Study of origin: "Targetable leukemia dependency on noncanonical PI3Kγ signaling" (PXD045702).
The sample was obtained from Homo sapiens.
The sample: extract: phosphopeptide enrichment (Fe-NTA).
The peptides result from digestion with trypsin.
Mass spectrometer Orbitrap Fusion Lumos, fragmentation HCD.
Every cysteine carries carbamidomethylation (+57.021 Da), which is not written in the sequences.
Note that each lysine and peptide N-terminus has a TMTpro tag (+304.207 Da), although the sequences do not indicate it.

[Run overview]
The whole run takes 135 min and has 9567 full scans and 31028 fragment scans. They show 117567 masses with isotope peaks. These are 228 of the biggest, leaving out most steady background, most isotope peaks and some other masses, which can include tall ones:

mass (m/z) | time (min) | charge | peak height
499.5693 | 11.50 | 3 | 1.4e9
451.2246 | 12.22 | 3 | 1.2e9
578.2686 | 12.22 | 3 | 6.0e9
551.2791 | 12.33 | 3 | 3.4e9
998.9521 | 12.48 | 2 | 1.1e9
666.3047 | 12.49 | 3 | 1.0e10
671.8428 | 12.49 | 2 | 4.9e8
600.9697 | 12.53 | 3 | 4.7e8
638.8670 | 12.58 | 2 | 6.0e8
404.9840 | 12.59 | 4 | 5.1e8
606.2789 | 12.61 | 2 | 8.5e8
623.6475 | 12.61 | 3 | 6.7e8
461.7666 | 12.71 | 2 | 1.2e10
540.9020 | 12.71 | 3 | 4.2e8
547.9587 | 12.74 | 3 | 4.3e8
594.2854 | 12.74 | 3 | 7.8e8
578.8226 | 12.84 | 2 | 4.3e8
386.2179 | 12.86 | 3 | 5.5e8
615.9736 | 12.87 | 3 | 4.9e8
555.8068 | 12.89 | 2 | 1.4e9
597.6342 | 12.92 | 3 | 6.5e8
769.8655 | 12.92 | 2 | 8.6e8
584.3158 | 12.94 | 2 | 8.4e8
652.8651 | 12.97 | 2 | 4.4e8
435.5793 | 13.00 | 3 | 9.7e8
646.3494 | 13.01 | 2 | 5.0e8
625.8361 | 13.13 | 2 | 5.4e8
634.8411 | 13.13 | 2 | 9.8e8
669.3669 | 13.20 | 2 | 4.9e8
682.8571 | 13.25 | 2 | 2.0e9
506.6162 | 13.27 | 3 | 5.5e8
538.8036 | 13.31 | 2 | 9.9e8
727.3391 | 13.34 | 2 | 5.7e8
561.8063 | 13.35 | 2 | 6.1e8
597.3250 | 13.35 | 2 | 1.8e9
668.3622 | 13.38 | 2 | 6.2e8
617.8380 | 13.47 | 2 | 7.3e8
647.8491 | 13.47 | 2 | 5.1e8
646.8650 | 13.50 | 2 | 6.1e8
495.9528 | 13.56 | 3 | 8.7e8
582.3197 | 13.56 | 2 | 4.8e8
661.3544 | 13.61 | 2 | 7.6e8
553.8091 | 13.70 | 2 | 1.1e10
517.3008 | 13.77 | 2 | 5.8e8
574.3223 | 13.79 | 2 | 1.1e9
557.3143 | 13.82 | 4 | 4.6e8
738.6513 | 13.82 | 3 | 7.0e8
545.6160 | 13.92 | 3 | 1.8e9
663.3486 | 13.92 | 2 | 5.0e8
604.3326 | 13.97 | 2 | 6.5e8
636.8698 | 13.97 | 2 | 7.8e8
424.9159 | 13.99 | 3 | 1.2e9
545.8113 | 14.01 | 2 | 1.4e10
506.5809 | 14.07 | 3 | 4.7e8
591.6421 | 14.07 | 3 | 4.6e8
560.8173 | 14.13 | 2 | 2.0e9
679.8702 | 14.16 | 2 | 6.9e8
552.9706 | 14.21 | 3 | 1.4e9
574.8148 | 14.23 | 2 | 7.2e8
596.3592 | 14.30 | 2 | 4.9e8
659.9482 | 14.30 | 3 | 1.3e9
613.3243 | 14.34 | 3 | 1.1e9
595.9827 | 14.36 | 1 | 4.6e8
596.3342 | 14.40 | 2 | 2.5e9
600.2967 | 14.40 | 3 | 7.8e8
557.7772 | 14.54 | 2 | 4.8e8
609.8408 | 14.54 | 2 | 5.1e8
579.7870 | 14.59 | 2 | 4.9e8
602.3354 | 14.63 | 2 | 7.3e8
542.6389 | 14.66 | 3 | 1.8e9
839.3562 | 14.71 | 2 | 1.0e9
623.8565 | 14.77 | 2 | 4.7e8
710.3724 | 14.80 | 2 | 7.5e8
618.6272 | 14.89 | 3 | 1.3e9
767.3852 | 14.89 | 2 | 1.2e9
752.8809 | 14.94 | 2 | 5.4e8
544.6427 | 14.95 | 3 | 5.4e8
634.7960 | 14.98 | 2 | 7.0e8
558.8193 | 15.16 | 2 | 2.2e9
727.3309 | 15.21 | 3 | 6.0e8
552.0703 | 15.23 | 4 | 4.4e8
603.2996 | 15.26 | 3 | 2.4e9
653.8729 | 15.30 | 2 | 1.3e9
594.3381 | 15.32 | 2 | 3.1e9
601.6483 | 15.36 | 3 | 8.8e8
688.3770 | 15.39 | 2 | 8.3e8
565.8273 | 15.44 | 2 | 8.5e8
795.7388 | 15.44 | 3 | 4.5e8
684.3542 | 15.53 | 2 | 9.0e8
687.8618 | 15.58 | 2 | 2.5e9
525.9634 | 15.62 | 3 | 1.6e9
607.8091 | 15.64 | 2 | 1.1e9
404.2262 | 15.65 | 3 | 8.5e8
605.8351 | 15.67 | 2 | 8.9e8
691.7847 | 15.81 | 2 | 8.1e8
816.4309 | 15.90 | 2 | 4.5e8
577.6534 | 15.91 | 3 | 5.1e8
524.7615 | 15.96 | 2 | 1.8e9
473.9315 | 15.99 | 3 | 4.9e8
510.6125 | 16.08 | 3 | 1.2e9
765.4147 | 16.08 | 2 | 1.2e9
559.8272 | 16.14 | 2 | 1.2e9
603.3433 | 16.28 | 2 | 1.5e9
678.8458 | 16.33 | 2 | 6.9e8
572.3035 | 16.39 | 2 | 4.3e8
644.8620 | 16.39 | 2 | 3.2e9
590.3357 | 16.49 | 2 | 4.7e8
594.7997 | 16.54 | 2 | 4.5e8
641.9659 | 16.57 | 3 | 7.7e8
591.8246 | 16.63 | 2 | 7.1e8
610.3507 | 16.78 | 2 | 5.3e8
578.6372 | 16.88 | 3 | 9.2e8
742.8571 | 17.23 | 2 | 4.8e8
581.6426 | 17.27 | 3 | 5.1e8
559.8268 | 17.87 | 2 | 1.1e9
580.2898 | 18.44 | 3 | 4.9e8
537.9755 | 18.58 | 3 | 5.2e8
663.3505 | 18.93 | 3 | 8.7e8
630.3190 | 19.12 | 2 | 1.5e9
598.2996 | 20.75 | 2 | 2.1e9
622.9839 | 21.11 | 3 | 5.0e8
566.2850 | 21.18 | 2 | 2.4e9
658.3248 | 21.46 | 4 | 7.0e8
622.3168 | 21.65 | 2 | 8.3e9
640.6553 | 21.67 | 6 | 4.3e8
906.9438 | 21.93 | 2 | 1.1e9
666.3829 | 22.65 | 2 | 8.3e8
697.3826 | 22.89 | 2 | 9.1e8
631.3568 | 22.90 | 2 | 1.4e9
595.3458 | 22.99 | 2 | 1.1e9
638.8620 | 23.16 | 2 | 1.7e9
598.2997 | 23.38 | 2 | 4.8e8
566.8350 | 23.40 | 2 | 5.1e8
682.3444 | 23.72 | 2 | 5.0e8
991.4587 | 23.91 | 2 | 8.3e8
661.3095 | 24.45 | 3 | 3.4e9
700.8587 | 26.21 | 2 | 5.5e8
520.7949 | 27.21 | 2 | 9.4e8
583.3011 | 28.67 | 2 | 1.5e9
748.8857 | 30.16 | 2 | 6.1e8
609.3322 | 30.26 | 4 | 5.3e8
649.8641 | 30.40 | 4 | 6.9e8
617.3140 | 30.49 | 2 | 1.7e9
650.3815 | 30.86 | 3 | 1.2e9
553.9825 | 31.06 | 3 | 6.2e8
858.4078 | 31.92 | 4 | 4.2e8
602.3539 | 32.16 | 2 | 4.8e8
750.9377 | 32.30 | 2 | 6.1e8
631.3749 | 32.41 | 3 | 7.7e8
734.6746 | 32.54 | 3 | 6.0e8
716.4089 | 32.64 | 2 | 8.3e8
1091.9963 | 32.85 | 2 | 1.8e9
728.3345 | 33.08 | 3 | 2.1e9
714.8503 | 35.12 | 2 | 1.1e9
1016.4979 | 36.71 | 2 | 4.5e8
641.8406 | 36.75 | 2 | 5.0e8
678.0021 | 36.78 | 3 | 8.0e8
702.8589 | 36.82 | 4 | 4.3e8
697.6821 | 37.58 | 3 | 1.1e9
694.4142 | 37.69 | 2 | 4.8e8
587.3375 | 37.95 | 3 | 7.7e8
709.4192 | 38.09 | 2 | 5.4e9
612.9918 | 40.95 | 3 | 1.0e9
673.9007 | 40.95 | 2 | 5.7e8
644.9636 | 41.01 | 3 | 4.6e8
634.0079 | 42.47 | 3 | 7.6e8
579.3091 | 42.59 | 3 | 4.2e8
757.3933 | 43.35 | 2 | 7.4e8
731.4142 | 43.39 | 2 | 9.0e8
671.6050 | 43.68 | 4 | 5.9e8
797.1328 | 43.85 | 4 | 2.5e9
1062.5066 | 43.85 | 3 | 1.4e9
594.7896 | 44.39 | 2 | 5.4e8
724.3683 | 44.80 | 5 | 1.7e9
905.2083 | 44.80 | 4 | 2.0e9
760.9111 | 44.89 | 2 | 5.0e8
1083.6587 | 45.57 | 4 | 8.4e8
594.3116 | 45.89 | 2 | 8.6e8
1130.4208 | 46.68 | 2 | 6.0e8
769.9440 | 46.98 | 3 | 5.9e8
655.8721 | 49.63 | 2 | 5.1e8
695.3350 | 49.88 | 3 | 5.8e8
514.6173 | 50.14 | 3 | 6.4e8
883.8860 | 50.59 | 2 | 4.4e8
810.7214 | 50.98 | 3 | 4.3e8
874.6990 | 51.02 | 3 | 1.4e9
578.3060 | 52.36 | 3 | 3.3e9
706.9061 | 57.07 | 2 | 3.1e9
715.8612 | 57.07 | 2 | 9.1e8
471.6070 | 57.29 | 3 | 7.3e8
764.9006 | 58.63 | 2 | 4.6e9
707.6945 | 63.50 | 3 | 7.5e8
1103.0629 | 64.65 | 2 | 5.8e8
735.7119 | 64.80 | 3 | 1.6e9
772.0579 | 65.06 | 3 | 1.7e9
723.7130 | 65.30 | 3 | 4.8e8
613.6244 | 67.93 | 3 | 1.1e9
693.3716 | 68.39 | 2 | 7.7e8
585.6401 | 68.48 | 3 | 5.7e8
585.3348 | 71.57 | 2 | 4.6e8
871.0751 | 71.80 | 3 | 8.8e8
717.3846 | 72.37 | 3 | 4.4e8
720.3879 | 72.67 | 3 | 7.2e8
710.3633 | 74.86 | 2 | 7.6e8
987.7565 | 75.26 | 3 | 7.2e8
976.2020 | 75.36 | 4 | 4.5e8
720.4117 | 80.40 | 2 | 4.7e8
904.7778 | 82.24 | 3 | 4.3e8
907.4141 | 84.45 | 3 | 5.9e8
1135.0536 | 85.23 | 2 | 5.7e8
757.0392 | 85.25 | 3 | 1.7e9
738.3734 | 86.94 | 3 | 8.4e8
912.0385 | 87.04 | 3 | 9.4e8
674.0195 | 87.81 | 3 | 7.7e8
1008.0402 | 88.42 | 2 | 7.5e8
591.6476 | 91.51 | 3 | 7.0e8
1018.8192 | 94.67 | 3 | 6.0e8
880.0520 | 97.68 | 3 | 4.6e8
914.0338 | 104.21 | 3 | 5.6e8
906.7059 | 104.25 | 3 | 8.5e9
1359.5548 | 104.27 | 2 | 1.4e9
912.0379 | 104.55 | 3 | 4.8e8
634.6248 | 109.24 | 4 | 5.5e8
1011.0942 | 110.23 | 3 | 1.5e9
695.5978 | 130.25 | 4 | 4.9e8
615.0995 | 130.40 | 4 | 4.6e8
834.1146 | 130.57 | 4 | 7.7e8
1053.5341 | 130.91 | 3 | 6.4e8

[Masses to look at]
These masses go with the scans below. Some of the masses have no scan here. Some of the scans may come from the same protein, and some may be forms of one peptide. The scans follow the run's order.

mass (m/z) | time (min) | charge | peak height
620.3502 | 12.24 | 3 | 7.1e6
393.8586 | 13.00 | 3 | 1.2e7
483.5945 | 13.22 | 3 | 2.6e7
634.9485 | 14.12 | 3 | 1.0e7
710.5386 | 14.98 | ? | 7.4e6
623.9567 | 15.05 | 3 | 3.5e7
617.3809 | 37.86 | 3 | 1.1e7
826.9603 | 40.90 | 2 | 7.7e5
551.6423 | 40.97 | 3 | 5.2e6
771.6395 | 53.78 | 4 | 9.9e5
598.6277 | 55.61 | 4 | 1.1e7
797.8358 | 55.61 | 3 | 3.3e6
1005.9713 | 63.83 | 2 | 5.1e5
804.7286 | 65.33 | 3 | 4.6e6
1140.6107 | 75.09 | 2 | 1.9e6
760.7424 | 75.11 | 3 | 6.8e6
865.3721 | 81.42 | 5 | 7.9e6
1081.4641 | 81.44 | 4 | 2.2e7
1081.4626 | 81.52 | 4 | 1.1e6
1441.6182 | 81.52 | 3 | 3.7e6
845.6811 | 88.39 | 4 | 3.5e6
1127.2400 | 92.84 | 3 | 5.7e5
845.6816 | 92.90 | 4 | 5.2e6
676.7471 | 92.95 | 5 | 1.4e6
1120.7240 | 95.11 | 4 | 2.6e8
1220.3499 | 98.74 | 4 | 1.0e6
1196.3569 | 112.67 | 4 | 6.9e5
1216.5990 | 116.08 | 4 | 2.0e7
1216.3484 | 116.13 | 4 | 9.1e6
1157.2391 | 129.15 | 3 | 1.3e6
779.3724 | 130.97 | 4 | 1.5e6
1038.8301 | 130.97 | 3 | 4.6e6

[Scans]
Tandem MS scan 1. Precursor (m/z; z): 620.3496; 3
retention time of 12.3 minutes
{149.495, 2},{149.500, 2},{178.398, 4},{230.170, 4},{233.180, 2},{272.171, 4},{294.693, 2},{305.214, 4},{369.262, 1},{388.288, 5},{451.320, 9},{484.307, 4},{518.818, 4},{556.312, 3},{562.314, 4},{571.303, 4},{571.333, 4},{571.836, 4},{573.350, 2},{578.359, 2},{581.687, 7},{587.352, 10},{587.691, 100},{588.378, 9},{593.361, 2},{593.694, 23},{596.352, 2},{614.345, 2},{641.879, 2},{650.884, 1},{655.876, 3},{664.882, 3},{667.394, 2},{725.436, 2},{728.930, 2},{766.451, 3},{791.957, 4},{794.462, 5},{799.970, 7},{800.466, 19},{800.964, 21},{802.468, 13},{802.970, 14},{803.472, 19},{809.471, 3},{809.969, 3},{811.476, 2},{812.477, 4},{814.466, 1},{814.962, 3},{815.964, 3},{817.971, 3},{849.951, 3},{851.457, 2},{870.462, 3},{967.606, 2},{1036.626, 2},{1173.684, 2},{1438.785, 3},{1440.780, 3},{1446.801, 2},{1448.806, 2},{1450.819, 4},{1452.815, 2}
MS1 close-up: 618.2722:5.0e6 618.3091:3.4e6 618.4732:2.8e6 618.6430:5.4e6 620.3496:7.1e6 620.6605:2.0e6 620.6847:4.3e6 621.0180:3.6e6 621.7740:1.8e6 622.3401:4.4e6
Peptide candidates:
#1 KTES(ph)HHK: 99%
Ion assignments:
precursor-H3PO4^3+ 587.691
b5-H3PO4^2+ 587.352
y1 451.320
y2 588.378
y4-H3PO4 794.462
cleaved tag 305.214
b4-H3PO4^2+ 518.818
b3^2+ 484.307
b6-H3PO4^2+ 655.876
y3 725.436
b5-H3PO4 1173.684
y2^2+ 294.693
b4-H3PO4 1036.626
b3 967.606
precursor-H2O^3+ 614.345
b1^2+ 369.262

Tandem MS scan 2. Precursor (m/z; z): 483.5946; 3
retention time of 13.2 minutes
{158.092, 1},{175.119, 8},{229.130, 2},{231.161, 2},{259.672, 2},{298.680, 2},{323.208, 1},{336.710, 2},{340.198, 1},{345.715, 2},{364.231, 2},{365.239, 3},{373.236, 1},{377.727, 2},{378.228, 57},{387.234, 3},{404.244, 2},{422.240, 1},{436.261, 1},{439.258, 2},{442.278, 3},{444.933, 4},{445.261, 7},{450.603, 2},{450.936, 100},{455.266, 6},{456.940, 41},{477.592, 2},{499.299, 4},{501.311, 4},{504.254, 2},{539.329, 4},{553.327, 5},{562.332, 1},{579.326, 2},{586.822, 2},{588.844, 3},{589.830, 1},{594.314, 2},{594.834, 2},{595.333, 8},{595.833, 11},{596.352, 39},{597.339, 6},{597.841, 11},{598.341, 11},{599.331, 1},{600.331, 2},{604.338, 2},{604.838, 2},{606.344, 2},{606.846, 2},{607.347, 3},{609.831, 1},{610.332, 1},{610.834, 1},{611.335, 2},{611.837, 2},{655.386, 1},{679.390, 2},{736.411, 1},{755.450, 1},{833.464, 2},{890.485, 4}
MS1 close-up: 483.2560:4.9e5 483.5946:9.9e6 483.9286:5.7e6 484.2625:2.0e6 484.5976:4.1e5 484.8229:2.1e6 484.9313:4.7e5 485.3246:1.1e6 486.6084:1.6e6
Peptide candidates:
#1 RGPGT(ph)PGPVAR: 99%
Ion assignments:
precursor-H3PO4^3+ 450.936
b5-H3PO4^2+ 378.228
y6 596.352
y1 175.119
b7-H3PO4^2+ 455.266
b9-H3PO4^2+ 553.327
y5 499.299
b2-NH3 501.311
y10-H3PO4 890.485
b10-H3PO4^2+ 588.844
y4 442.278
b4^2+ 336.710
y9-H3PO4 833.464
precursor-H2O^3+ 477.592
y6-NH3 579.326
b7^2+ 504.254
y6^2+ 298.680
b2^2+ 259.672
y7-H3PO4 679.390
y2-NH3 229.130
b1^2+ 231.161
y1-NH3 158.092
b4-NH3 655.386
y8-H3PO4 736.411
y7-H3PO4^2+ 340.198
b5-H3PO4 755.450
int(PGPVA) 422.240

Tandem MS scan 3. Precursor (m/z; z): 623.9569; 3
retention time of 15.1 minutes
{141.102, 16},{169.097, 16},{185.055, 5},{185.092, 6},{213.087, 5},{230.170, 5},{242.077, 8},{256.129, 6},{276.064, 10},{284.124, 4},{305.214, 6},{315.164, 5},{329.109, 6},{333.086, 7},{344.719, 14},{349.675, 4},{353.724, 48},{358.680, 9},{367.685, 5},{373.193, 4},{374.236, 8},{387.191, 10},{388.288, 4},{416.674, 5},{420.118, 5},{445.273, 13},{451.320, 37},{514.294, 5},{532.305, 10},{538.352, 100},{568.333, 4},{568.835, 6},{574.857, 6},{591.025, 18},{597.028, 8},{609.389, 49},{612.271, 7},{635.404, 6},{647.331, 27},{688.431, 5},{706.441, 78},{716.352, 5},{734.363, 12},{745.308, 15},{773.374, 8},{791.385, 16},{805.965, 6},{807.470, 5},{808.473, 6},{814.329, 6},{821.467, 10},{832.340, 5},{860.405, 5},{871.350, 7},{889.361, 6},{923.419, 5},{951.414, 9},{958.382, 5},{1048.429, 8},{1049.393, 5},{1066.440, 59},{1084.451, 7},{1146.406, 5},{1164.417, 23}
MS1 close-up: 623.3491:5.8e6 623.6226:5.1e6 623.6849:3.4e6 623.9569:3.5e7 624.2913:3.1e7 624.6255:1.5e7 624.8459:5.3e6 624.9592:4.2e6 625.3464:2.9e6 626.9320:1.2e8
Peptide candidates:
#1 S(ph)ASDSGCDPASK: 98%
Ion assignments:
y2 538.352
y4 706.441
b8-H3PO4 1066.440
y3 609.389
y4^2+ 353.724
y1 451.320
b4-H3PO4 647.331
b8 1164.417
int(PA) 169.097
b6-H3PO4 791.385
int(PA-CO) 141.102
b4 745.308
y4-H2O^2+ 344.719
b2-H3PO4 445.273
b5-H3PO4 734.363
b3-H3PO4 532.305
int(CD) 276.064
y5 821.467
b7-H3PO4 951.414
int(GCD) 333.086
b3-H2O 612.271
b6-H2O 871.350
cleaved tag 305.214
b6 889.361
b5-H2O 814.329
int(DP-CO) 185.092
int(PAS) 256.129
int(DP) 213.087
b7 1049.393
int(DSGC) 420.118
b8-H2O 1146.406
y4-H2O 688.431
b5 832.340
int(DPA) 284.124

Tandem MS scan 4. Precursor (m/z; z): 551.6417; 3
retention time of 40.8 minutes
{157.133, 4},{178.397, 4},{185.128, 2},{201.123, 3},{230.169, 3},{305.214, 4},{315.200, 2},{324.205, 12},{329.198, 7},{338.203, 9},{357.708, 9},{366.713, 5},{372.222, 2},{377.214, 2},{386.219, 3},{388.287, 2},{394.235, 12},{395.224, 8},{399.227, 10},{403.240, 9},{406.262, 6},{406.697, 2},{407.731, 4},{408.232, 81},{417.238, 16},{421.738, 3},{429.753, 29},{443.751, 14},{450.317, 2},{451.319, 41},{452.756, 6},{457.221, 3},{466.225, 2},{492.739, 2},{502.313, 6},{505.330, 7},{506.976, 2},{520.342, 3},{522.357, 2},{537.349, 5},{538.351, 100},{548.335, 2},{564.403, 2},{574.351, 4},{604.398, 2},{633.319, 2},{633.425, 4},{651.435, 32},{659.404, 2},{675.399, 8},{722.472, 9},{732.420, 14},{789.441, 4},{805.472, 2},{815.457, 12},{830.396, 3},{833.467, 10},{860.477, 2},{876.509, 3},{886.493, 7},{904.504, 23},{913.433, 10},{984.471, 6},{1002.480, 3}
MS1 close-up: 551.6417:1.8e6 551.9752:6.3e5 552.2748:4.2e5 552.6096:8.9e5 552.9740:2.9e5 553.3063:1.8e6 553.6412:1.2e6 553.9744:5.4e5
Peptide candidates:
#1 TVS(ph)TGTALSK: 90%
#2 TVST(ph)GTALSK: 5%
Ion assignments for the first candidate:
y2 538.351
y1 451.319
y3 651.435
b7-H3PO4 904.504
b5-H3PO4 732.420
b6-H2O 913.433
b6-H3PO4 833.467
y4 722.472
b4-H3PO4 675.399
b2 505.330
b1 406.262
b7-H2O 984.471
b3-H3PO4 574.351
int(AL-CO) 157.133
cleaved tag 305.214
y3-H2O 633.425
b7 1002.480
y2-H2O 520.342
b5 830.396
int(LS) 201.123
int(AL) 185.128

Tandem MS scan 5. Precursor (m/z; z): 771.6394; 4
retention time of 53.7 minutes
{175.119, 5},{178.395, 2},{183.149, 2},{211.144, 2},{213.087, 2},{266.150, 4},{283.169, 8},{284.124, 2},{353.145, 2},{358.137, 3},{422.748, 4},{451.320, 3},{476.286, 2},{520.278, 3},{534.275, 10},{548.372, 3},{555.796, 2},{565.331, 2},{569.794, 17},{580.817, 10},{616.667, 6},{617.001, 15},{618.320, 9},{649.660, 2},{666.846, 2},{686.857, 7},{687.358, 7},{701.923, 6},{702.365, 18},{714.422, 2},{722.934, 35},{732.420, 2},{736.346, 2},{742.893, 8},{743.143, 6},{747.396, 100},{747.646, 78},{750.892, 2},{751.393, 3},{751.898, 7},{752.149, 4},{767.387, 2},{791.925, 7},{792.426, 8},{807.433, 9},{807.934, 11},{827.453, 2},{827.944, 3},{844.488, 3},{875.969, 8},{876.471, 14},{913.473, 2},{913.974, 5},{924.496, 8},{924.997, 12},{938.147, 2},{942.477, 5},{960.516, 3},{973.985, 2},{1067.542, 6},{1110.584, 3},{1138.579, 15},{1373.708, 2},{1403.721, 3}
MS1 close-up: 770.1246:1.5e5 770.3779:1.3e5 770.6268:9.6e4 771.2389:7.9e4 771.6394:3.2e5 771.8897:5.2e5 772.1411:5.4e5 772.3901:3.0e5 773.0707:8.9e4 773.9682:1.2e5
Peptide candidates:
#1 RDFTNEAPPAPLPDASASPLS(ph)PHRR: 85%
Ion assignments:
b10^2+ 702.365
b7^2+ 569.794
b7 1138.579
y17-H3PO4^2+ M+1 876.471
y18-H3PO4^2+ M+1 924.997
b12^2+ M+1 807.934
b6^2+ 534.275
y11-H3PO4^2+ 580.817
b12^2+ 807.433
b8^2+ 618.320
y15-H3PO4^2+ M+1 792.426
y4^2+ 283.169
y18-H3PO4^2+ 924.496
y17-H3PO4^2+ 875.969
y13-H3PO4^2+ M+1 687.358
y13-H3PO4^2+ 686.857
y15-H3PO4^2+ 791.925
b6 1067.542
y1 175.119
int(APP) 266.150
y7-H3PO4^2+ 422.748
a7 1110.584
b10 1403.721
y7-H3PO4 844.488
int(PDA) 284.124
b14^2+ 913.473
int(PPAPL) 476.286
b9^2+ 666.846
precursor-NH3^4+ 767.387
y4 565.331
b11^2+ 750.892

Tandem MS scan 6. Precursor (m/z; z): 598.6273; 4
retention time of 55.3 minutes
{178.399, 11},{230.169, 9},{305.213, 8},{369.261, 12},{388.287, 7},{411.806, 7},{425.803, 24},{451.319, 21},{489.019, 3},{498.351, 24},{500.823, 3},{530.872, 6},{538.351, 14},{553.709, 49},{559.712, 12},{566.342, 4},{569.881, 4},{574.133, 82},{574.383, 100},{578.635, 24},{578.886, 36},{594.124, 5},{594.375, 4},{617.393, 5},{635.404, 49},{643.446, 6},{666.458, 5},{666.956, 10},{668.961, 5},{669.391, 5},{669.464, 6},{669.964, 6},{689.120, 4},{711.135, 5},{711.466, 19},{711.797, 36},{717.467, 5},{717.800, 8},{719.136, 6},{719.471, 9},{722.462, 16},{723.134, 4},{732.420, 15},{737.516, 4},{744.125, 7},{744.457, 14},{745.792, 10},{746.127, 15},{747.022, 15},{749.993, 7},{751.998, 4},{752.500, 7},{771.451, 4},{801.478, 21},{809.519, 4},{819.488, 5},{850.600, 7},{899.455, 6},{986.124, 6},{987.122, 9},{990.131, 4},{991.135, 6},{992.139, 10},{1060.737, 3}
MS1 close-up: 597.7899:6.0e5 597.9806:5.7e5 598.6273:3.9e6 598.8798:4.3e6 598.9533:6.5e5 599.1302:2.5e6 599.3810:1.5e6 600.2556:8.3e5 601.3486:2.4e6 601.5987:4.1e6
Peptide candidates:
#1 KIPLKPS(ph)PSK: 99%
Ion assignments:
precursor-H3PO4^4+ M+1 574.383
precursor-H3PO4^4+ 574.133
y3 635.404
b5^3+ 498.351
b2^2+ 425.803
y1 451.319
y5-H3PO4 801.478
y8-H3PO4^2+ 722.462
b5^2+ 747.022
y2 538.351
b1^2+ 369.261
cleaved tag 305.213
b2 850.600
int(PLK) 643.446
b4^2+ 530.872
y5 899.455
precursor-H2O^4+ 594.124
y3-H2O 617.393
precursor-NH3^4+ 594.375
y8^2+ 771.451
b1 737.516
b4 1060.737

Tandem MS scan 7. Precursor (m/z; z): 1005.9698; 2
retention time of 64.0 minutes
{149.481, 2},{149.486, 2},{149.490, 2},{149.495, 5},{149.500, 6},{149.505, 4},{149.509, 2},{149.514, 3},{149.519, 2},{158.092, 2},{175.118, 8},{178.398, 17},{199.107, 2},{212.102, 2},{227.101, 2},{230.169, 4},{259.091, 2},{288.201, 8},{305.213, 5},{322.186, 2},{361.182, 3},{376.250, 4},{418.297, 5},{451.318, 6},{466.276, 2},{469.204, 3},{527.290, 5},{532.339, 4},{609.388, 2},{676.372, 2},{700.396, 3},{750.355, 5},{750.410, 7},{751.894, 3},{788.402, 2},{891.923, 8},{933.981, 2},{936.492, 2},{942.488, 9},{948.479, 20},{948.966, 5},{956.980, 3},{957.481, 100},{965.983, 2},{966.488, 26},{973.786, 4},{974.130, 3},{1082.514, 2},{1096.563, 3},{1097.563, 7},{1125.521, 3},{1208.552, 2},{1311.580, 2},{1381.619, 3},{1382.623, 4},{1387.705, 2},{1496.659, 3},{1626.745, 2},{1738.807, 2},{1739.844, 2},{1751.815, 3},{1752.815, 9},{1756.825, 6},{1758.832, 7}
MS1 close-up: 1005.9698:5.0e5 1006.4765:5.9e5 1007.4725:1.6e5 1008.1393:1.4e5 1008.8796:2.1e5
Peptide candidates:
#1 LNSS(ph)GSSEDSFVEIR: 25%
#2 LNSSGS(ph)SEDSFVEIR: 20%
#3 LNSSGSS(ph)EDSFVEIR: 20%
#4 LNS(ph)SGSSEDSFVEIR: 20%
Ion assignments for the first candidate:
y2 288.201
y1 175.118
y6 750.410
cleaved tag 305.213
b1 418.297
y13-H3PO4 M+1 1382.623
b2 532.339
y13-H3PO4 1381.619
precursor-H3PO4^2+ 956.980
y1-NH3 158.092

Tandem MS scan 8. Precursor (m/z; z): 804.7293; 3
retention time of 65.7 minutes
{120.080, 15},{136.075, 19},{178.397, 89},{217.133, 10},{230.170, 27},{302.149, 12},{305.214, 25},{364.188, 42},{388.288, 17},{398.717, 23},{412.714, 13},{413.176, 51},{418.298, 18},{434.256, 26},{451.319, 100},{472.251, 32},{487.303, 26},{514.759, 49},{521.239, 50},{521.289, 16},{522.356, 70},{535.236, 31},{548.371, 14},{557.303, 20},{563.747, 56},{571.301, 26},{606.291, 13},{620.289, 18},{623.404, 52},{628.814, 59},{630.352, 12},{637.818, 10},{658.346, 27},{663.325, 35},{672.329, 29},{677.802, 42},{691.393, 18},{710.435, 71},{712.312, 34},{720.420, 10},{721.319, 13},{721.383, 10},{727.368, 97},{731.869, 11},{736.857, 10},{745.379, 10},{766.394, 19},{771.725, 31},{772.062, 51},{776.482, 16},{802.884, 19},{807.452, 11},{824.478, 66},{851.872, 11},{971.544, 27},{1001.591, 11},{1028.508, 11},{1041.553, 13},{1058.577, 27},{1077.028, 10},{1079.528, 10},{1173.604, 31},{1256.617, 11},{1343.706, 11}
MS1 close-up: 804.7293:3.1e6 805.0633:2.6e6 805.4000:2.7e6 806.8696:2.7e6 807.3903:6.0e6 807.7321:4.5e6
Peptide candidates:
#1 ESHS(ph)PFGLDSFNSTAK: 99%
Ion assignments:
y1 451.319
b4-H3PO4 727.368
y4 710.435
y2 522.356
y5 824.478
b9-H3PO4^2+ 628.814
b7^2+ 563.747
y3 623.404
b4^2+ 413.176
precursor-H3PO4^3+ 772.062
b7-H3PO4^2+ 514.759
b4-H3PO4^2+ 364.188
b9^2+ 677.802
b10-H2O^2+ 712.312
b6^2+ 535.236
y8 1173.604
b10-H3PO4^2+ 672.329
b3 658.346
y6 971.544
y7 1058.577
b1 434.256
b8-H3PO4^2+ 571.301
cleaved tag 305.214
b12-H3PO4^2+ 802.884
b8^2+ 620.289
b2 521.289
imm F 120.080
b10^2+ 721.319
y7-NH3 1041.553
b5-H3PO4^2+ 412.714
int(PFG) 302.149
a3 630.352
y10 1343.706
b7-H3PO4 1028.508
b12^2+ 851.872
y5-NH3 807.452
b9-H3PO4 1256.617

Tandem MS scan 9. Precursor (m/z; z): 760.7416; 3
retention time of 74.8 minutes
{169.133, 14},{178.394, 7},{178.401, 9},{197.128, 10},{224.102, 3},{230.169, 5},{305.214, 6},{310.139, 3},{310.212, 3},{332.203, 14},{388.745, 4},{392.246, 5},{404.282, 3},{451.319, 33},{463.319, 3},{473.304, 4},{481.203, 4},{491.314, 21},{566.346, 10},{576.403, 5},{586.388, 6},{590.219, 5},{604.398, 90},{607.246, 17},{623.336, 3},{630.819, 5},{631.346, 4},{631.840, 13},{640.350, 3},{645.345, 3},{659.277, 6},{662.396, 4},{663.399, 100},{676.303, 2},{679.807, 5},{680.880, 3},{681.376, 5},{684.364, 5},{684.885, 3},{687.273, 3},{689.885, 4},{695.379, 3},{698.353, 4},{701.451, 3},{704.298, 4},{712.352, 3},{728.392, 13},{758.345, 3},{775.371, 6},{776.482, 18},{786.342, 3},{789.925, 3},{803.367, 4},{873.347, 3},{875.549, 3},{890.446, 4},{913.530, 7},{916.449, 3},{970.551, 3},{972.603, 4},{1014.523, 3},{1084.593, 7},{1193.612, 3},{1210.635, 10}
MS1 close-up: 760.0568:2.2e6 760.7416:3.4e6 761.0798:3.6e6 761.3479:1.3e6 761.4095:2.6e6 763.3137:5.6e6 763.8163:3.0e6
Peptide candidates:
#1 SVLPPDGNGS(ph)PVLPDK: 99%
Ion assignments:
y3 663.399
b3 604.398
y1 451.319
b2 491.314
y4 776.482
y3^2+ 332.203
int(PV-CO) 169.133
y2 566.346
int(PV) 197.128
b10-H3PO4 1210.635
b8 1084.593
b6 913.530
b3-H2O 586.388
cleaved tag 305.214
b1 392.246
a3 576.403
y6 972.603
y4^2+ 388.745
b2-H2O 473.304
int(PPDGN) 481.203
b4 701.451
a2 463.319
y13-H3PO4^2+ 789.925
int(PPD) 310.139
int(VLP) 310.212
y5 875.549
b7 970.551

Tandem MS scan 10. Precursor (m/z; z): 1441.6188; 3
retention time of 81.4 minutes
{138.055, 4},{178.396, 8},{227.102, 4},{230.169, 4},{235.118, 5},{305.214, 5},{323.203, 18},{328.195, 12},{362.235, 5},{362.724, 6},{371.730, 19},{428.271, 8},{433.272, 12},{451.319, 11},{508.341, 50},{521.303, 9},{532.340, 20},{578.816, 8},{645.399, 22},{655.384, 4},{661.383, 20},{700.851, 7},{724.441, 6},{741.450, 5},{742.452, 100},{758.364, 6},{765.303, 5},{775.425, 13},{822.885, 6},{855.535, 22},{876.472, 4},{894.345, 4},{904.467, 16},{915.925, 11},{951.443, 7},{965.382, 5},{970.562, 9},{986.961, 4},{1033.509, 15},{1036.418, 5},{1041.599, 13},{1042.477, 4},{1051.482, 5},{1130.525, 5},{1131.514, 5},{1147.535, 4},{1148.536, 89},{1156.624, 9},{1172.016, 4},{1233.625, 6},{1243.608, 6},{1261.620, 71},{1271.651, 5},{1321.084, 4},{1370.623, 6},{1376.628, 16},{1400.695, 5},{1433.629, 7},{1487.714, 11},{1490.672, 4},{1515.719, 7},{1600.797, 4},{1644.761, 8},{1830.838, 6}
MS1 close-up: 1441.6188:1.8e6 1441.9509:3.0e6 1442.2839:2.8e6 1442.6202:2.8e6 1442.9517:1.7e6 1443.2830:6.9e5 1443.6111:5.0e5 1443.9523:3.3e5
Peptide candidates:
#1 GAVENEEDLPELS(ph)DS(ph)GDEAAWEDEDDADLPHGK: 99%
Ion assignments:
y4 742.452
b8 1148.536
b9 1261.620
y2 508.341
y5 855.535
y3 645.399
b4 661.383
b3 532.340
y4^2+ 371.730
y3^2+ 323.203
b6 904.467
b7 1033.509
y7 1041.599
b5 775.425
b2 433.272
y13^2+ 915.925
y1 451.319
b11 1487.714
y7^2+ 521.303
y6 970.562
y8 1156.624
y5^2+ 428.271
y8^2+ 578.816
y12 1644.761
y11 1515.719
y14^2+ 951.443
y10^2+ 700.851
a9 1233.625
b9-H2O 1243.608
y12^2+ 822.885
y11^2+ 758.364
y13 1830.838
y4-H2O 724.441
y9 1271.651
int(PH) 235.118
y10 1400.695
b8-NH3 1131.514
b8-H2O 1130.525
y16^2+ 1051.482
b1 362.235
cleaved tag 305.214
y19-H3PO4^2+ 1172.016
b12 1600.797
a6 876.472
int(PE) 227.102
y16-H2O^2+ 1042.477
y15^2+ 986.961

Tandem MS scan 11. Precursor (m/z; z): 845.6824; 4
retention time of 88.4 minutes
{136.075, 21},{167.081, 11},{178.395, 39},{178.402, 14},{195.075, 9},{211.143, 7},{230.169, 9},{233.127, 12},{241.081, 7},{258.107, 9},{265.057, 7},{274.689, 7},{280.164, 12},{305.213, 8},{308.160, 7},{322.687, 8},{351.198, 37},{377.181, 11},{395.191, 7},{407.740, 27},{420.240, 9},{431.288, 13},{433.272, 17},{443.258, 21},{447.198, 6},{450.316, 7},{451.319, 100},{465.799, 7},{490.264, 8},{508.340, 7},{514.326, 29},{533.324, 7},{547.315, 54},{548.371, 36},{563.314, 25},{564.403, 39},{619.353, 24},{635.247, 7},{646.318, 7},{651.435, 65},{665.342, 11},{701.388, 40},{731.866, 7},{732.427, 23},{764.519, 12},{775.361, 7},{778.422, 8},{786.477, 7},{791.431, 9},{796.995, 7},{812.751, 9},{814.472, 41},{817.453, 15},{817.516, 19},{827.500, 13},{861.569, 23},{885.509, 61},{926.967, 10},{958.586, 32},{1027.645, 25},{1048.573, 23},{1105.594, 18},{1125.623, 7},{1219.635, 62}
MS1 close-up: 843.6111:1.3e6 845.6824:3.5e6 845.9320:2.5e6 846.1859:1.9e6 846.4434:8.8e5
Peptide candidates:
#1 QNPGLAYGNPYSGIQESSSPS(ph)PLSIK: 99%
Ion assignments:
y1 451.319
y3 651.435
b9 1219.635
b6 885.509
b2 547.315
b5 814.472
b4 701.388
y2 564.403
y7-H3PO4^2+ 514.326
y7-H3PO4 1027.645
y7^2+ 563.314
y5 861.569
b7 1048.573
imm Y 136.075
b8 1105.594
b1 433.272
y5^2+ 431.288
y4 764.519
int(QE) 258.107
cleaved tag 305.213
int(PYSGIQ) 646.318
y6-H3PO4^2+ 465.799
int(PL) 211.143
int(PS(ph)) 265.057
a5 786.477
y7 1125.623

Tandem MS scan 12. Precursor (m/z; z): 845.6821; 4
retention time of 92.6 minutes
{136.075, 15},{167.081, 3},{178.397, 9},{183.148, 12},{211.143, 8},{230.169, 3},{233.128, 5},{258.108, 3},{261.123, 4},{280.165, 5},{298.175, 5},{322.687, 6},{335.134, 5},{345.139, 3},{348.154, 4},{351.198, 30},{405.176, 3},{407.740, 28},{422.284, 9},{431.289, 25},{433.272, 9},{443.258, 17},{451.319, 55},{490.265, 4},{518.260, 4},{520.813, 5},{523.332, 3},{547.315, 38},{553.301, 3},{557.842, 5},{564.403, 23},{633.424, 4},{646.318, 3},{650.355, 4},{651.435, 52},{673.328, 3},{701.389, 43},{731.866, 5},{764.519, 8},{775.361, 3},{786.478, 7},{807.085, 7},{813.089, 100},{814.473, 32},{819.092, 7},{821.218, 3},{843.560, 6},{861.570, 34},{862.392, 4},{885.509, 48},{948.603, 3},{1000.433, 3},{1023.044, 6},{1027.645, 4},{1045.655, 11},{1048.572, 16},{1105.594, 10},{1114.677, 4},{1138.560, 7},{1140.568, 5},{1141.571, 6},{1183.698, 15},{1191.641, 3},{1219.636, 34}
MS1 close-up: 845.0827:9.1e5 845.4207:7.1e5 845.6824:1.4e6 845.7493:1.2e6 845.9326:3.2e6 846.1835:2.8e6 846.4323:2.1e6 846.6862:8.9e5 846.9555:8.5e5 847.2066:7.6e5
The same precursor as scan 11, but 4 min later. A modification may sit on another residue here, which would move the fragments between the two sites. Recurring here: scan 11's b8, b9, y1, y2, y3, y4, y5 and y5^2+.
Peptide candidates:
#1 QNPGLAYGNPYSGIQESSS(ph)PSPLSIK: 95%
Ion assignments:
y1 451.319
y3 651.435
b6 885.509
b4 701.389
b2 547.315
y5 861.570
b9 1219.636
b5 814.473
y5^2+ 431.289
y2 564.403
b7 1048.572
imm Y 136.075
int(PL-CO) 183.148
y7 1045.655
b8 1105.594
y5-H2O^2+ 422.284
b1 433.272
y4 764.519
int(PL) 211.143
a5 786.478
y5-H2O 843.560
int(PY-CO) 233.128
int(SPL) 298.175
int(YGN) 335.134
int(SPL-H2O) 280.165
y8-H3PO4^2+ 557.842
y8-H3PO4 1114.677
y7-H2O 1027.645
int(PYSGI) 518.260
int(PY) 261.123
int(PYS) 348.154
y3-H2O 633.424
int(PYSGIQ) 646.318
y7^2+ 523.332
int(QE) 258.108
int(QES) 345.139
y6 948.603
a9 1191.641
int(PYSG) 405.176

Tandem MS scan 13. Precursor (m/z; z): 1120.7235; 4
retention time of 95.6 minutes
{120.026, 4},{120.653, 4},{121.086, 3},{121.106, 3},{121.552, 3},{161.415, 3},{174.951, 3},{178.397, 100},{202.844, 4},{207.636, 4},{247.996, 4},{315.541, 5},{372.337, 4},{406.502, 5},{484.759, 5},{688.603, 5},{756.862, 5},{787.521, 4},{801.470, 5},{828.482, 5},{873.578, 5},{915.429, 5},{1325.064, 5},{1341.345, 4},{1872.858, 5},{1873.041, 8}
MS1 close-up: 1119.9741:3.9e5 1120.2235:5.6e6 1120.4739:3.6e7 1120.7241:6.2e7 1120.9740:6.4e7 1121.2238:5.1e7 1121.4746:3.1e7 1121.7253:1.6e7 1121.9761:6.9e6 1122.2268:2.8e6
Peptide candidates: no confident match

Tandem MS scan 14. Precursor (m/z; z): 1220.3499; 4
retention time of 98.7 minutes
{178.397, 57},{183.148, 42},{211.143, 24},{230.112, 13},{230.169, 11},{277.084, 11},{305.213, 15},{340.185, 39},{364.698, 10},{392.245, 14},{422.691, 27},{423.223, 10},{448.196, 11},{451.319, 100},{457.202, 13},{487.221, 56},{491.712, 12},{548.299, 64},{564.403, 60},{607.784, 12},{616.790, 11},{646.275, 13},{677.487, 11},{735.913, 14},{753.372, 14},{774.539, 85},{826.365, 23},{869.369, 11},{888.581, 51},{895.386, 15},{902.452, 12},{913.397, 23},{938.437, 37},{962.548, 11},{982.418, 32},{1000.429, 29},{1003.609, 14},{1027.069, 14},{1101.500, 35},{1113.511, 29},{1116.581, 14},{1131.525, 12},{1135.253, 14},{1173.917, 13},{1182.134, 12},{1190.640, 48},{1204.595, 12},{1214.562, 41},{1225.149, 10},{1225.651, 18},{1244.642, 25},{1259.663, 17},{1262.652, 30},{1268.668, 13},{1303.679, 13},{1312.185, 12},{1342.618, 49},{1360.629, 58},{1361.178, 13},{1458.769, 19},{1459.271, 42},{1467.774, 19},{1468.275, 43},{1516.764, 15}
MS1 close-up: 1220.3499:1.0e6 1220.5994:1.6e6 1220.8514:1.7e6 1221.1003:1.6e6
Peptide candidates:
#1 SSS(ph)PTSSLTQPIEM(ox)PTLSSS(ph)PTEERPTVGPGQQDNPLLK: 55%
#2 SS(ph)SPTSSLTQPIEM(ox)PTLSSS(ph)PTEERPTVGPGQQDNPLLK: 20%
Ion assignments for the first candidate:
y1 451.319
y4 774.539
b3-H3PO4 548.299
y2 564.403
b10 1360.629
int(PIEM(ox)) 487.221
y5 888.581
b10-H2O 1342.618
y19^2+ 1190.640
y25-H3PO4^2+ M+1 1468.275
int(PI-CO) 183.148
b9-H2O 1214.562
int(PIE) 340.185
b10-H3PO4 1262.652
b8-H2O 1113.511
b7-H2O 1000.429
int(PI) 211.143
b6-H2O 913.397
b5-H2O 826.365
y25-H3PO4^2+ 1467.774
y20-H3PO4^2+ M+1 1225.651
y25^2+ 1516.764
cleaved tag 305.213
y11^2+ 735.913
y6 1003.609
b1 392.245
y16^2+ 1027.069
y21-H3PO4^2+ 1268.668
y22^2+ 1361.178
b3 646.275
int(TQ) 230.112
y22-H3PO4^2+ 1312.185
y19-NH3^2+ 1182.134
b8 1131.525
int(EM(ox)) 277.084
y3 677.487
y15^2+ 962.548
y20-H3PO4^2+ 1225.149

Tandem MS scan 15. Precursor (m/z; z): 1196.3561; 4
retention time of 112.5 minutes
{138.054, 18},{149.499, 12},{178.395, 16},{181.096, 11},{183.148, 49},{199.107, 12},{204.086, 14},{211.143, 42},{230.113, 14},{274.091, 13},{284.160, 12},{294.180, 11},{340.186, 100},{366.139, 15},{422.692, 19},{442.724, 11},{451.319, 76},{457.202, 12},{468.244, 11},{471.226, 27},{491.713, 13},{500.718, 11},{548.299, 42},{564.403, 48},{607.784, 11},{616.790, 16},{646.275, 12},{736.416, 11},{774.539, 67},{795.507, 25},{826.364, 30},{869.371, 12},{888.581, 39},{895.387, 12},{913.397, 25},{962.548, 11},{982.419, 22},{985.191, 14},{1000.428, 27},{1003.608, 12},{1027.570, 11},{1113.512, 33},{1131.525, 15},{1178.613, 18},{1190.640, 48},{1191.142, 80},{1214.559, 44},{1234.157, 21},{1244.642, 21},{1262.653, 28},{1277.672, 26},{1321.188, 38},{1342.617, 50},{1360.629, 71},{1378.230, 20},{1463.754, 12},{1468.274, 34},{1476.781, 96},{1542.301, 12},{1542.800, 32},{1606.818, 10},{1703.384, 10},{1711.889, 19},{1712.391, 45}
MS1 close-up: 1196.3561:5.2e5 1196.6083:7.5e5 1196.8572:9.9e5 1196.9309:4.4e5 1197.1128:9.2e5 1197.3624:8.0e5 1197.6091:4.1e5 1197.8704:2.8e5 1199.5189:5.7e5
Peptide candidates:
#1 SSS(ph)PTSSLTQPIEMPTLSSSPTEERPTVGPGQQDNPLLK: 40%
#2 S(ph)SSPTSSLTQPIEMPTLSSSPTEERPTVGPGQQDNPLLK: 30%
#3 SS(ph)SPTSSLTQPIEMPTLSSSPTEERPTVGPGQQDNPLLK: 20%
Ion assignments for the first candidate:
int(PIE) 340.186
y25^2+ 1476.781
y19^2+ M+1 1191.142
y1 451.319
b10 1360.629
y4 774.539
b10-H2O 1342.617
int(PI-CO) 183.148
y2 564.403
y19^2+ 1190.640
y29^2+ M+1 1712.391
b9-H2O 1214.559
b3-H3PO4 548.299
int(PI) 211.143
y5 888.581
y22^2+ 1321.188
y25-NH3^2+ 1468.274
b8-H2O 1113.512
y26^2+ M+1 1542.800
b5-H2O 826.364
b10-H3PO4 1262.653
int(PIEM) 471.226
b7-H2O 1000.428
y21^2+ 1277.672
b6-H2O 913.397
y20^2+ 1234.157
y29^2+ 1711.889
b8 1131.525
int(TQ) 230.113
b3 646.275
y26^2+ 1542.301
y6 1003.608
int(PT) 199.107
int(QPIE) 468.244
int(PT-H2O) 181.096
y15^2+ 962.548
y27^2+ 1606.818
y29-NH3^2+ 1703.384

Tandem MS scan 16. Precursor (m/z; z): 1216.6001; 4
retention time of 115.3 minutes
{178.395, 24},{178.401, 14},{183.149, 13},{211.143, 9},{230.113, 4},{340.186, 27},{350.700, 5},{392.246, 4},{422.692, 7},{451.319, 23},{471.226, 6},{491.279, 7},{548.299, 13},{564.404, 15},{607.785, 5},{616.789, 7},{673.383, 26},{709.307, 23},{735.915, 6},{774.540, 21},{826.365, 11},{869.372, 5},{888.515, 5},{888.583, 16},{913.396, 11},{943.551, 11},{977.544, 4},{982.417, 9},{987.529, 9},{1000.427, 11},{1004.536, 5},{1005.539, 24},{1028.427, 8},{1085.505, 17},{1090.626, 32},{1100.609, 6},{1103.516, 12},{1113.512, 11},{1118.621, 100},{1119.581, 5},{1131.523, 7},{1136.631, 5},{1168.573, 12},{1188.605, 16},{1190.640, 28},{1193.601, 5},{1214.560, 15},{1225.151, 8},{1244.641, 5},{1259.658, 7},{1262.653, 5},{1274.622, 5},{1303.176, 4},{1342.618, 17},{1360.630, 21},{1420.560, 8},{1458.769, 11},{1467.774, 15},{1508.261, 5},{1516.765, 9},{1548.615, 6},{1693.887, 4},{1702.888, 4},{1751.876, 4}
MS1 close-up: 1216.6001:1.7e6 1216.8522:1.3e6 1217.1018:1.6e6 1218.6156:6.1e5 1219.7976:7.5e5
Peptide candidates:
#1 SSS(ph)PTSSLTQPIEMPTLSSS(ph)PTEERPTVGPGQQDNPLLK selected as M+1: 65%
#2 SS(ph)SPTSSLTQPIEMPTLSSS(ph)PTEERPTVGPGQQDNPLLK selected as M+1: 15%
Ion assignments for the first candidate:
y19^2+ 1190.640
int(PIE) 340.186
y1 451.319
y4 774.540
b10 1360.630
b10-H2O 1342.618
y5 888.583
y2 564.404
b9-H2O 1214.560
y25-H3PO4^2+ 1467.774
b3-H3PO4 548.299
b5-H2O 826.365
b8-H2O 1113.512
b7-H2O 1000.427
b6-H2O 913.396
y25^2+ 1516.765
y20-H3PO4^2+ 1225.151
b8 1131.523
y11^2+ 735.915
int(PIEM) 471.226
y25-NH3^2+ 1508.261
b10-H3PO4 1262.653
b1 392.246
y29-H3PO4^2+ 1702.888
y29^2+ 1751.876

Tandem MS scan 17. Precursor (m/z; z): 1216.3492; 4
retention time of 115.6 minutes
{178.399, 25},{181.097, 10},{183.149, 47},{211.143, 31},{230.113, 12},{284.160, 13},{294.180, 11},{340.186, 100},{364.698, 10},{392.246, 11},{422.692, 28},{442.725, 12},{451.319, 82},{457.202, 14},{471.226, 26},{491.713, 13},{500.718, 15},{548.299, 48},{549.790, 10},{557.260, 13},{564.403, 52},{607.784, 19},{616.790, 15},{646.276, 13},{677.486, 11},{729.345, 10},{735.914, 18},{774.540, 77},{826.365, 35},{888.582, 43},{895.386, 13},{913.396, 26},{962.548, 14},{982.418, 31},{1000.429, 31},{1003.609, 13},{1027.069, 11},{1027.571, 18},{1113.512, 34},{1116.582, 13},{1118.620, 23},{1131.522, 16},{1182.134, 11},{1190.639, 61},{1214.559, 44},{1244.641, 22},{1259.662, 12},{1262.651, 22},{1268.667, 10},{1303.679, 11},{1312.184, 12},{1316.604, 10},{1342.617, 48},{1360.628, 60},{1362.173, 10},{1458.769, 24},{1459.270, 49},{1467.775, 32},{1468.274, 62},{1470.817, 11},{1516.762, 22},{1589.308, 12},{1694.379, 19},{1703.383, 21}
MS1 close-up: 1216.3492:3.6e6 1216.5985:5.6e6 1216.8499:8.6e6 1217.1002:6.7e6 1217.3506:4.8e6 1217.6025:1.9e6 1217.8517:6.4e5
Peptide candidates:
#1 SSS(ph)PTSSLTQPIEMPTLSSS(ph)PTEERPTVGPGQQDNPLLK: 40%
#2 SS(ph)SPTSSLTQPIEMPTLSSS(ph)PTEERPTVGPGQQDNPLLK: 20%
#3 SSS(ph)PTSSLTQPIEMPTLSS(ph)SPTEERPTVGPGQQDNPLLK: 10%
Ion assignments for the first candidate:
int(PIE) 340.186
y1 451.319
y4 774.540
y25-H3PO4^2+ M+1 1468.274
y19^2+ 1190.639
b10 1360.628
y2 564.403
b3-H3PO4 548.299
b10-H2O 1342.617
int(PI-CO) 183.149
b9-H2O 1214.559
y5 888.582
b5-H2O 826.365
b8-H2O 1113.512
y25-H3PO4^2+ 1467.775
int(PI) 211.143
b7-H2O 1000.429
b6-H2O 913.396
int(PIEM) 471.226
y25^2+ 1516.762
b10-H3PO4 1262.651
y16^2+ M+1 1027.571
y11^2+ 735.914
b8 1131.522
y15^2+ 962.548
b3 646.276
y6 1003.609
y22-H3PO4^2+ 1312.184
int(TQ) 230.113
y3 677.486
y19-NH3^2+ 1182.134
y16^2+ 1027.069
y11 1470.817
b1 392.246
y21-H3PO4^2+ 1268.667

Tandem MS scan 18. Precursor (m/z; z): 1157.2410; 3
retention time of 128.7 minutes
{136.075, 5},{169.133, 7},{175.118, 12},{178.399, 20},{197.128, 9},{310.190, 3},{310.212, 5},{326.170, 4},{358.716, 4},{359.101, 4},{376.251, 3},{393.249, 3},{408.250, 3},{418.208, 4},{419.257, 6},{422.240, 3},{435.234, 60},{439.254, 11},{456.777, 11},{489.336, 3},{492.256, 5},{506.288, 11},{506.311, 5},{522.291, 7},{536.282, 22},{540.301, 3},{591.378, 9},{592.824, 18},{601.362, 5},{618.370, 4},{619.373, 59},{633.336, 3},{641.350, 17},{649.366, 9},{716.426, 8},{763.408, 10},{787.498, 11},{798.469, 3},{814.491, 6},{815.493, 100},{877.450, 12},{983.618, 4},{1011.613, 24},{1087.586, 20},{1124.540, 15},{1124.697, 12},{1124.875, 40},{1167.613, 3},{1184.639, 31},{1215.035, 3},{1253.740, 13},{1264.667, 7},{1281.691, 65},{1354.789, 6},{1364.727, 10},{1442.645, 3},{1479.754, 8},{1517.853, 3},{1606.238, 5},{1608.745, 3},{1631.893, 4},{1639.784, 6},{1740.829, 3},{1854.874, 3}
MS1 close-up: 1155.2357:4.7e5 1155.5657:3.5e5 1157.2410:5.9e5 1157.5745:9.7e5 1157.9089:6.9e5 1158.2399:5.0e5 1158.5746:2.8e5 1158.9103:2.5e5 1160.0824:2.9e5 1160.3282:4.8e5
Peptide candidates:
#1 NSLPVPVLETYNTCDT(ph)PPPLNNLTPYR: 99%
Ion assignments:
b5 815.493
y11 1281.691
y3 435.234
b3 619.373
y10 1184.639
b7 1011.613
y4 536.282
y9 1087.586
y10^2+ 592.824
y11^2+ 641.350
b9 1253.740
b8 1124.697
y7 877.450
y1 175.118
b2 506.288
a5 787.498
int(PVLE) 439.254
y12-H3PO4 1364.727
y6 763.408
int(PV) 197.128
a3 591.378
y5 649.366
y13-H3PO4 1479.754
b4 716.426
int(PV-CO) 169.133
y11-NH3 1264.667
b1 419.257
b10 1354.789
y14-H3PO4 1639.784
b3-H2O 601.362
int(LPV) 310.212
imm Y 136.075
a7 983.618
y3-NH3 418.208
b12 1631.893
y15-H3PO4 1740.829
int(PVPV) 393.249
int(PVLET) 540.301
y10-NH3 1167.613
y16-H3PO4 1854.874
b11 1517.853
int(PPLN) 422.240
int(PPPLNN) 633.336
b5-NH3 798.469

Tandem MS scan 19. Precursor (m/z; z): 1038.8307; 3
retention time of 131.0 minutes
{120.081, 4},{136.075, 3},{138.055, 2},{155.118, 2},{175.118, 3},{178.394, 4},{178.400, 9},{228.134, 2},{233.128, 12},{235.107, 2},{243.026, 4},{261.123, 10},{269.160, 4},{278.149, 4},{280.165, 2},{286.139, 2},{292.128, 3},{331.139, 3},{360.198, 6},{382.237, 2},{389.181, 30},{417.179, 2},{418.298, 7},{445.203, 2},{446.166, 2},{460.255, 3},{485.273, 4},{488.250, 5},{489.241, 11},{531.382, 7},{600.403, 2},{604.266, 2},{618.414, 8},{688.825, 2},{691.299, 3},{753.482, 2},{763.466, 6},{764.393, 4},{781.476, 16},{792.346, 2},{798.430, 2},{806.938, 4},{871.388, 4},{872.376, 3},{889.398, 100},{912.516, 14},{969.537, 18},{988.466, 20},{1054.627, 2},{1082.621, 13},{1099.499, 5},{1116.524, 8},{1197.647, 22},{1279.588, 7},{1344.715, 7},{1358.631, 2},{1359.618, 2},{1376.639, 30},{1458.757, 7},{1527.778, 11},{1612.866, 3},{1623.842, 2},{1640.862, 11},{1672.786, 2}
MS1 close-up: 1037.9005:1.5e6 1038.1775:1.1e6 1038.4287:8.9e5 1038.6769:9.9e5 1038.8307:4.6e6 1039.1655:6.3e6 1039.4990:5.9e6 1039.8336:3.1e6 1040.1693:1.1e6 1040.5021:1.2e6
Peptide candidates:
#1 LLSYMGLDFNS(ph)LPYQVPTSDEGGAR: 99%
Ion assignments:
y9 889.398
y13 1376.639
int(PYQ) 389.181
b8 1197.647
y10 988.466
b6 969.537
b4 781.476
b5 912.516
b7 1082.621
int(PY-CO) 233.128
b12-H3PO4 1640.862
y5 489.241
b11-H3PO4 1527.778
int(PY) 261.123
y11 1116.524
b3 618.414
b1 418.298
b2 531.382
b10 1458.757
b9 1344.715
y12 1279.588
y4 360.198
b4-H2O 763.466
int(PYQV) 488.250
y11-NH3 1099.499
y9-H2O 871.388
imm F 120.081
y1 175.118
imm Y 136.075
y7 691.299
y9-NH3 872.376
int(YQ) 292.128
int(MGLD) 417.179
y8 792.346
y9^2+ 445.203
a7 1054.627
y13-NH3 1359.618
b3-H2O 600.403
a4 753.482
int(GLD) 286.139
y16-H3PO4 1672.786
y6 604.266
y13-H2O 1358.631
y13^2+ 688.825
int(QV) 228.134

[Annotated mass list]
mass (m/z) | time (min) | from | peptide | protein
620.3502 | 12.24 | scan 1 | KTES(ph)HHK | H2AC4 (or a close relative)
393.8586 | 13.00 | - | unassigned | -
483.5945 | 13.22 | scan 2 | RGPGT(ph)PGPVAR | ARL6IP6
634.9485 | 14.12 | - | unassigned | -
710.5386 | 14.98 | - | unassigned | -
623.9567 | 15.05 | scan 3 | S(ph)ASDSGCDPASK | KDM3B
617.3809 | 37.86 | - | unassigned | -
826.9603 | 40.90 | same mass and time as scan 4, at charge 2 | TVS(ph)TGTALSK (site uncertain) | OPTN
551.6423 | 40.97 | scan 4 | TVS(ph)TGTALSK (site uncertain) | OPTN
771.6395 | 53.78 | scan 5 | RDFTNEAPPAPLPDASASPLS(ph)PHRR | MPRIP
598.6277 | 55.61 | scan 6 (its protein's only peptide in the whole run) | KIPLKPS(ph)PSK | PIPSL (or a close relative) (rests on one peptide)
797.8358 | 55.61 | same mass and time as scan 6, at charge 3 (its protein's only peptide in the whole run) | KIPLKPS(ph)PSK | PIPSL (or a close relative) (rests on one peptide)
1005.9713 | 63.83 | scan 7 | LNSS(ph)GSSEDSFVEIR (site uncertain) | OPTN
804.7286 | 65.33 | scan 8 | ESHS(ph)PFGLDSFNSTAK | KDM3B
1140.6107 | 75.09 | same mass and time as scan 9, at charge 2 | SVLPPDGNGS(ph)PVLPDK | ARL6IP6
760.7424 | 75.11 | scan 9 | SVLPPDGNGS(ph)PVLPDK | ARL6IP6
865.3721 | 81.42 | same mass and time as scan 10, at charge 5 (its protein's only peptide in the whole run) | GAVENEEDLPELS(ph)DS(ph)GDEAAWEDEDDADLPHGK | PRMT3 (rests on one peptide)
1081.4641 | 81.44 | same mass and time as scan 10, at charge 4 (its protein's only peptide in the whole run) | GAVENEEDLPELS(ph)DS(ph)GDEAAWEDEDDADLPHGK | PRMT3 (rests on one peptide)
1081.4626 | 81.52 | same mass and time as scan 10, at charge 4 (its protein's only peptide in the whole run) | GAVENEEDLPELS(ph)DS(ph)GDEAAWEDEDDADLPHGK | PRMT3 (rests on one peptide)
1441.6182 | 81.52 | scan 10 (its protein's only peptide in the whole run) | GAVENEEDLPELS(ph)DS(ph)GDEAAWEDEDDADLPHGK | PRMT3 (rests on one peptide)
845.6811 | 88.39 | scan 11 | QNPGLAYGNPYSGIQESSSPS(ph)PLSIK | CALCOCO2
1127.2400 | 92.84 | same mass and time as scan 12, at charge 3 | QNPGLAYGNPYSGIQESSS(ph)PSPLSIK | CALCOCO2
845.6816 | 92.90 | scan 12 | QNPGLAYGNPYSGIQESSS(ph)PSPLSIK | CALCOCO2
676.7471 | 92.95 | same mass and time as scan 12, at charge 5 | QNPGLAYGNPYSGIQESSS(ph)PSPLSIK | CALCOCO2
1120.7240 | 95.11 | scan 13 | unassigned | -
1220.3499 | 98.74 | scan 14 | SSS(ph)PTSSLTQPIEM(ox)PTLSSS(ph)PTEERPTVGPGQQDNPLLK (uncertain) | KDM3B, if the peptide is right
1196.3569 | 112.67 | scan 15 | SSS(ph)PTSSLTQPIEMPTLSSSPTEERPTVGPGQQDNPLLK (site uncertain) | KDM3B
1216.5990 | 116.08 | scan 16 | SSS(ph)PTSSLTQPIEMPTLSSS(ph)PTEERPTVGPGQQDNPLLK selected as M+1 (uncertain) | KDM3B, if the peptide is right
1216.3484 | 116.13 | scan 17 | SSS(ph)PTSSLTQPIEMPTLSSS(ph)PTEERPTVGPGQQDNPLLK (only a guess) | KDM3B, if the peptide is right
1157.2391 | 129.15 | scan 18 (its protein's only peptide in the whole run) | NSLPVPVLETYNTCDT(ph)PPPLNNLTPYR | WASF2 (rests on one peptide)
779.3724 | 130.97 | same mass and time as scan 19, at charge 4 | LLSYMGLDFNS(ph)LPYQVPTSDEGGAR | CALCOCO2
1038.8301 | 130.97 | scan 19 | LLSYMGLDFNS(ph)LPYQVPTSDEGGAR | CALCOCO2

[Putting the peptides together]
- Scans 2 and 9: 2 peptides of ADP-ribosylation factor-like protein 6-interacting protein 6 (ARL6IP6, Q8N6S5). These scans cover residues 15-25 and 71-86 of its 226 residues.
- Scans 3, 8 and 15: 3 peptides of Lysine-specific demethylase 3B (KDM3B, Q7LBC6). These scans cover residues 289-300, 725-763 and 1250-1265 of its 1761 residues. Scans 14, 16 and 17 may belong here too.
- Scans 4 and 7: 2 peptides of Optineurin (OPTN, Q96CV9). These scans cover residues 168-182 and 204-213 of its 577 residues.
- Scans 11, 12 and 19: 2 peptides of Calcium-binding and coiled-coil domain-containing protein 2 (CALCOCO2, Q13137). These scans cover residues 345-395 of its 446 residues.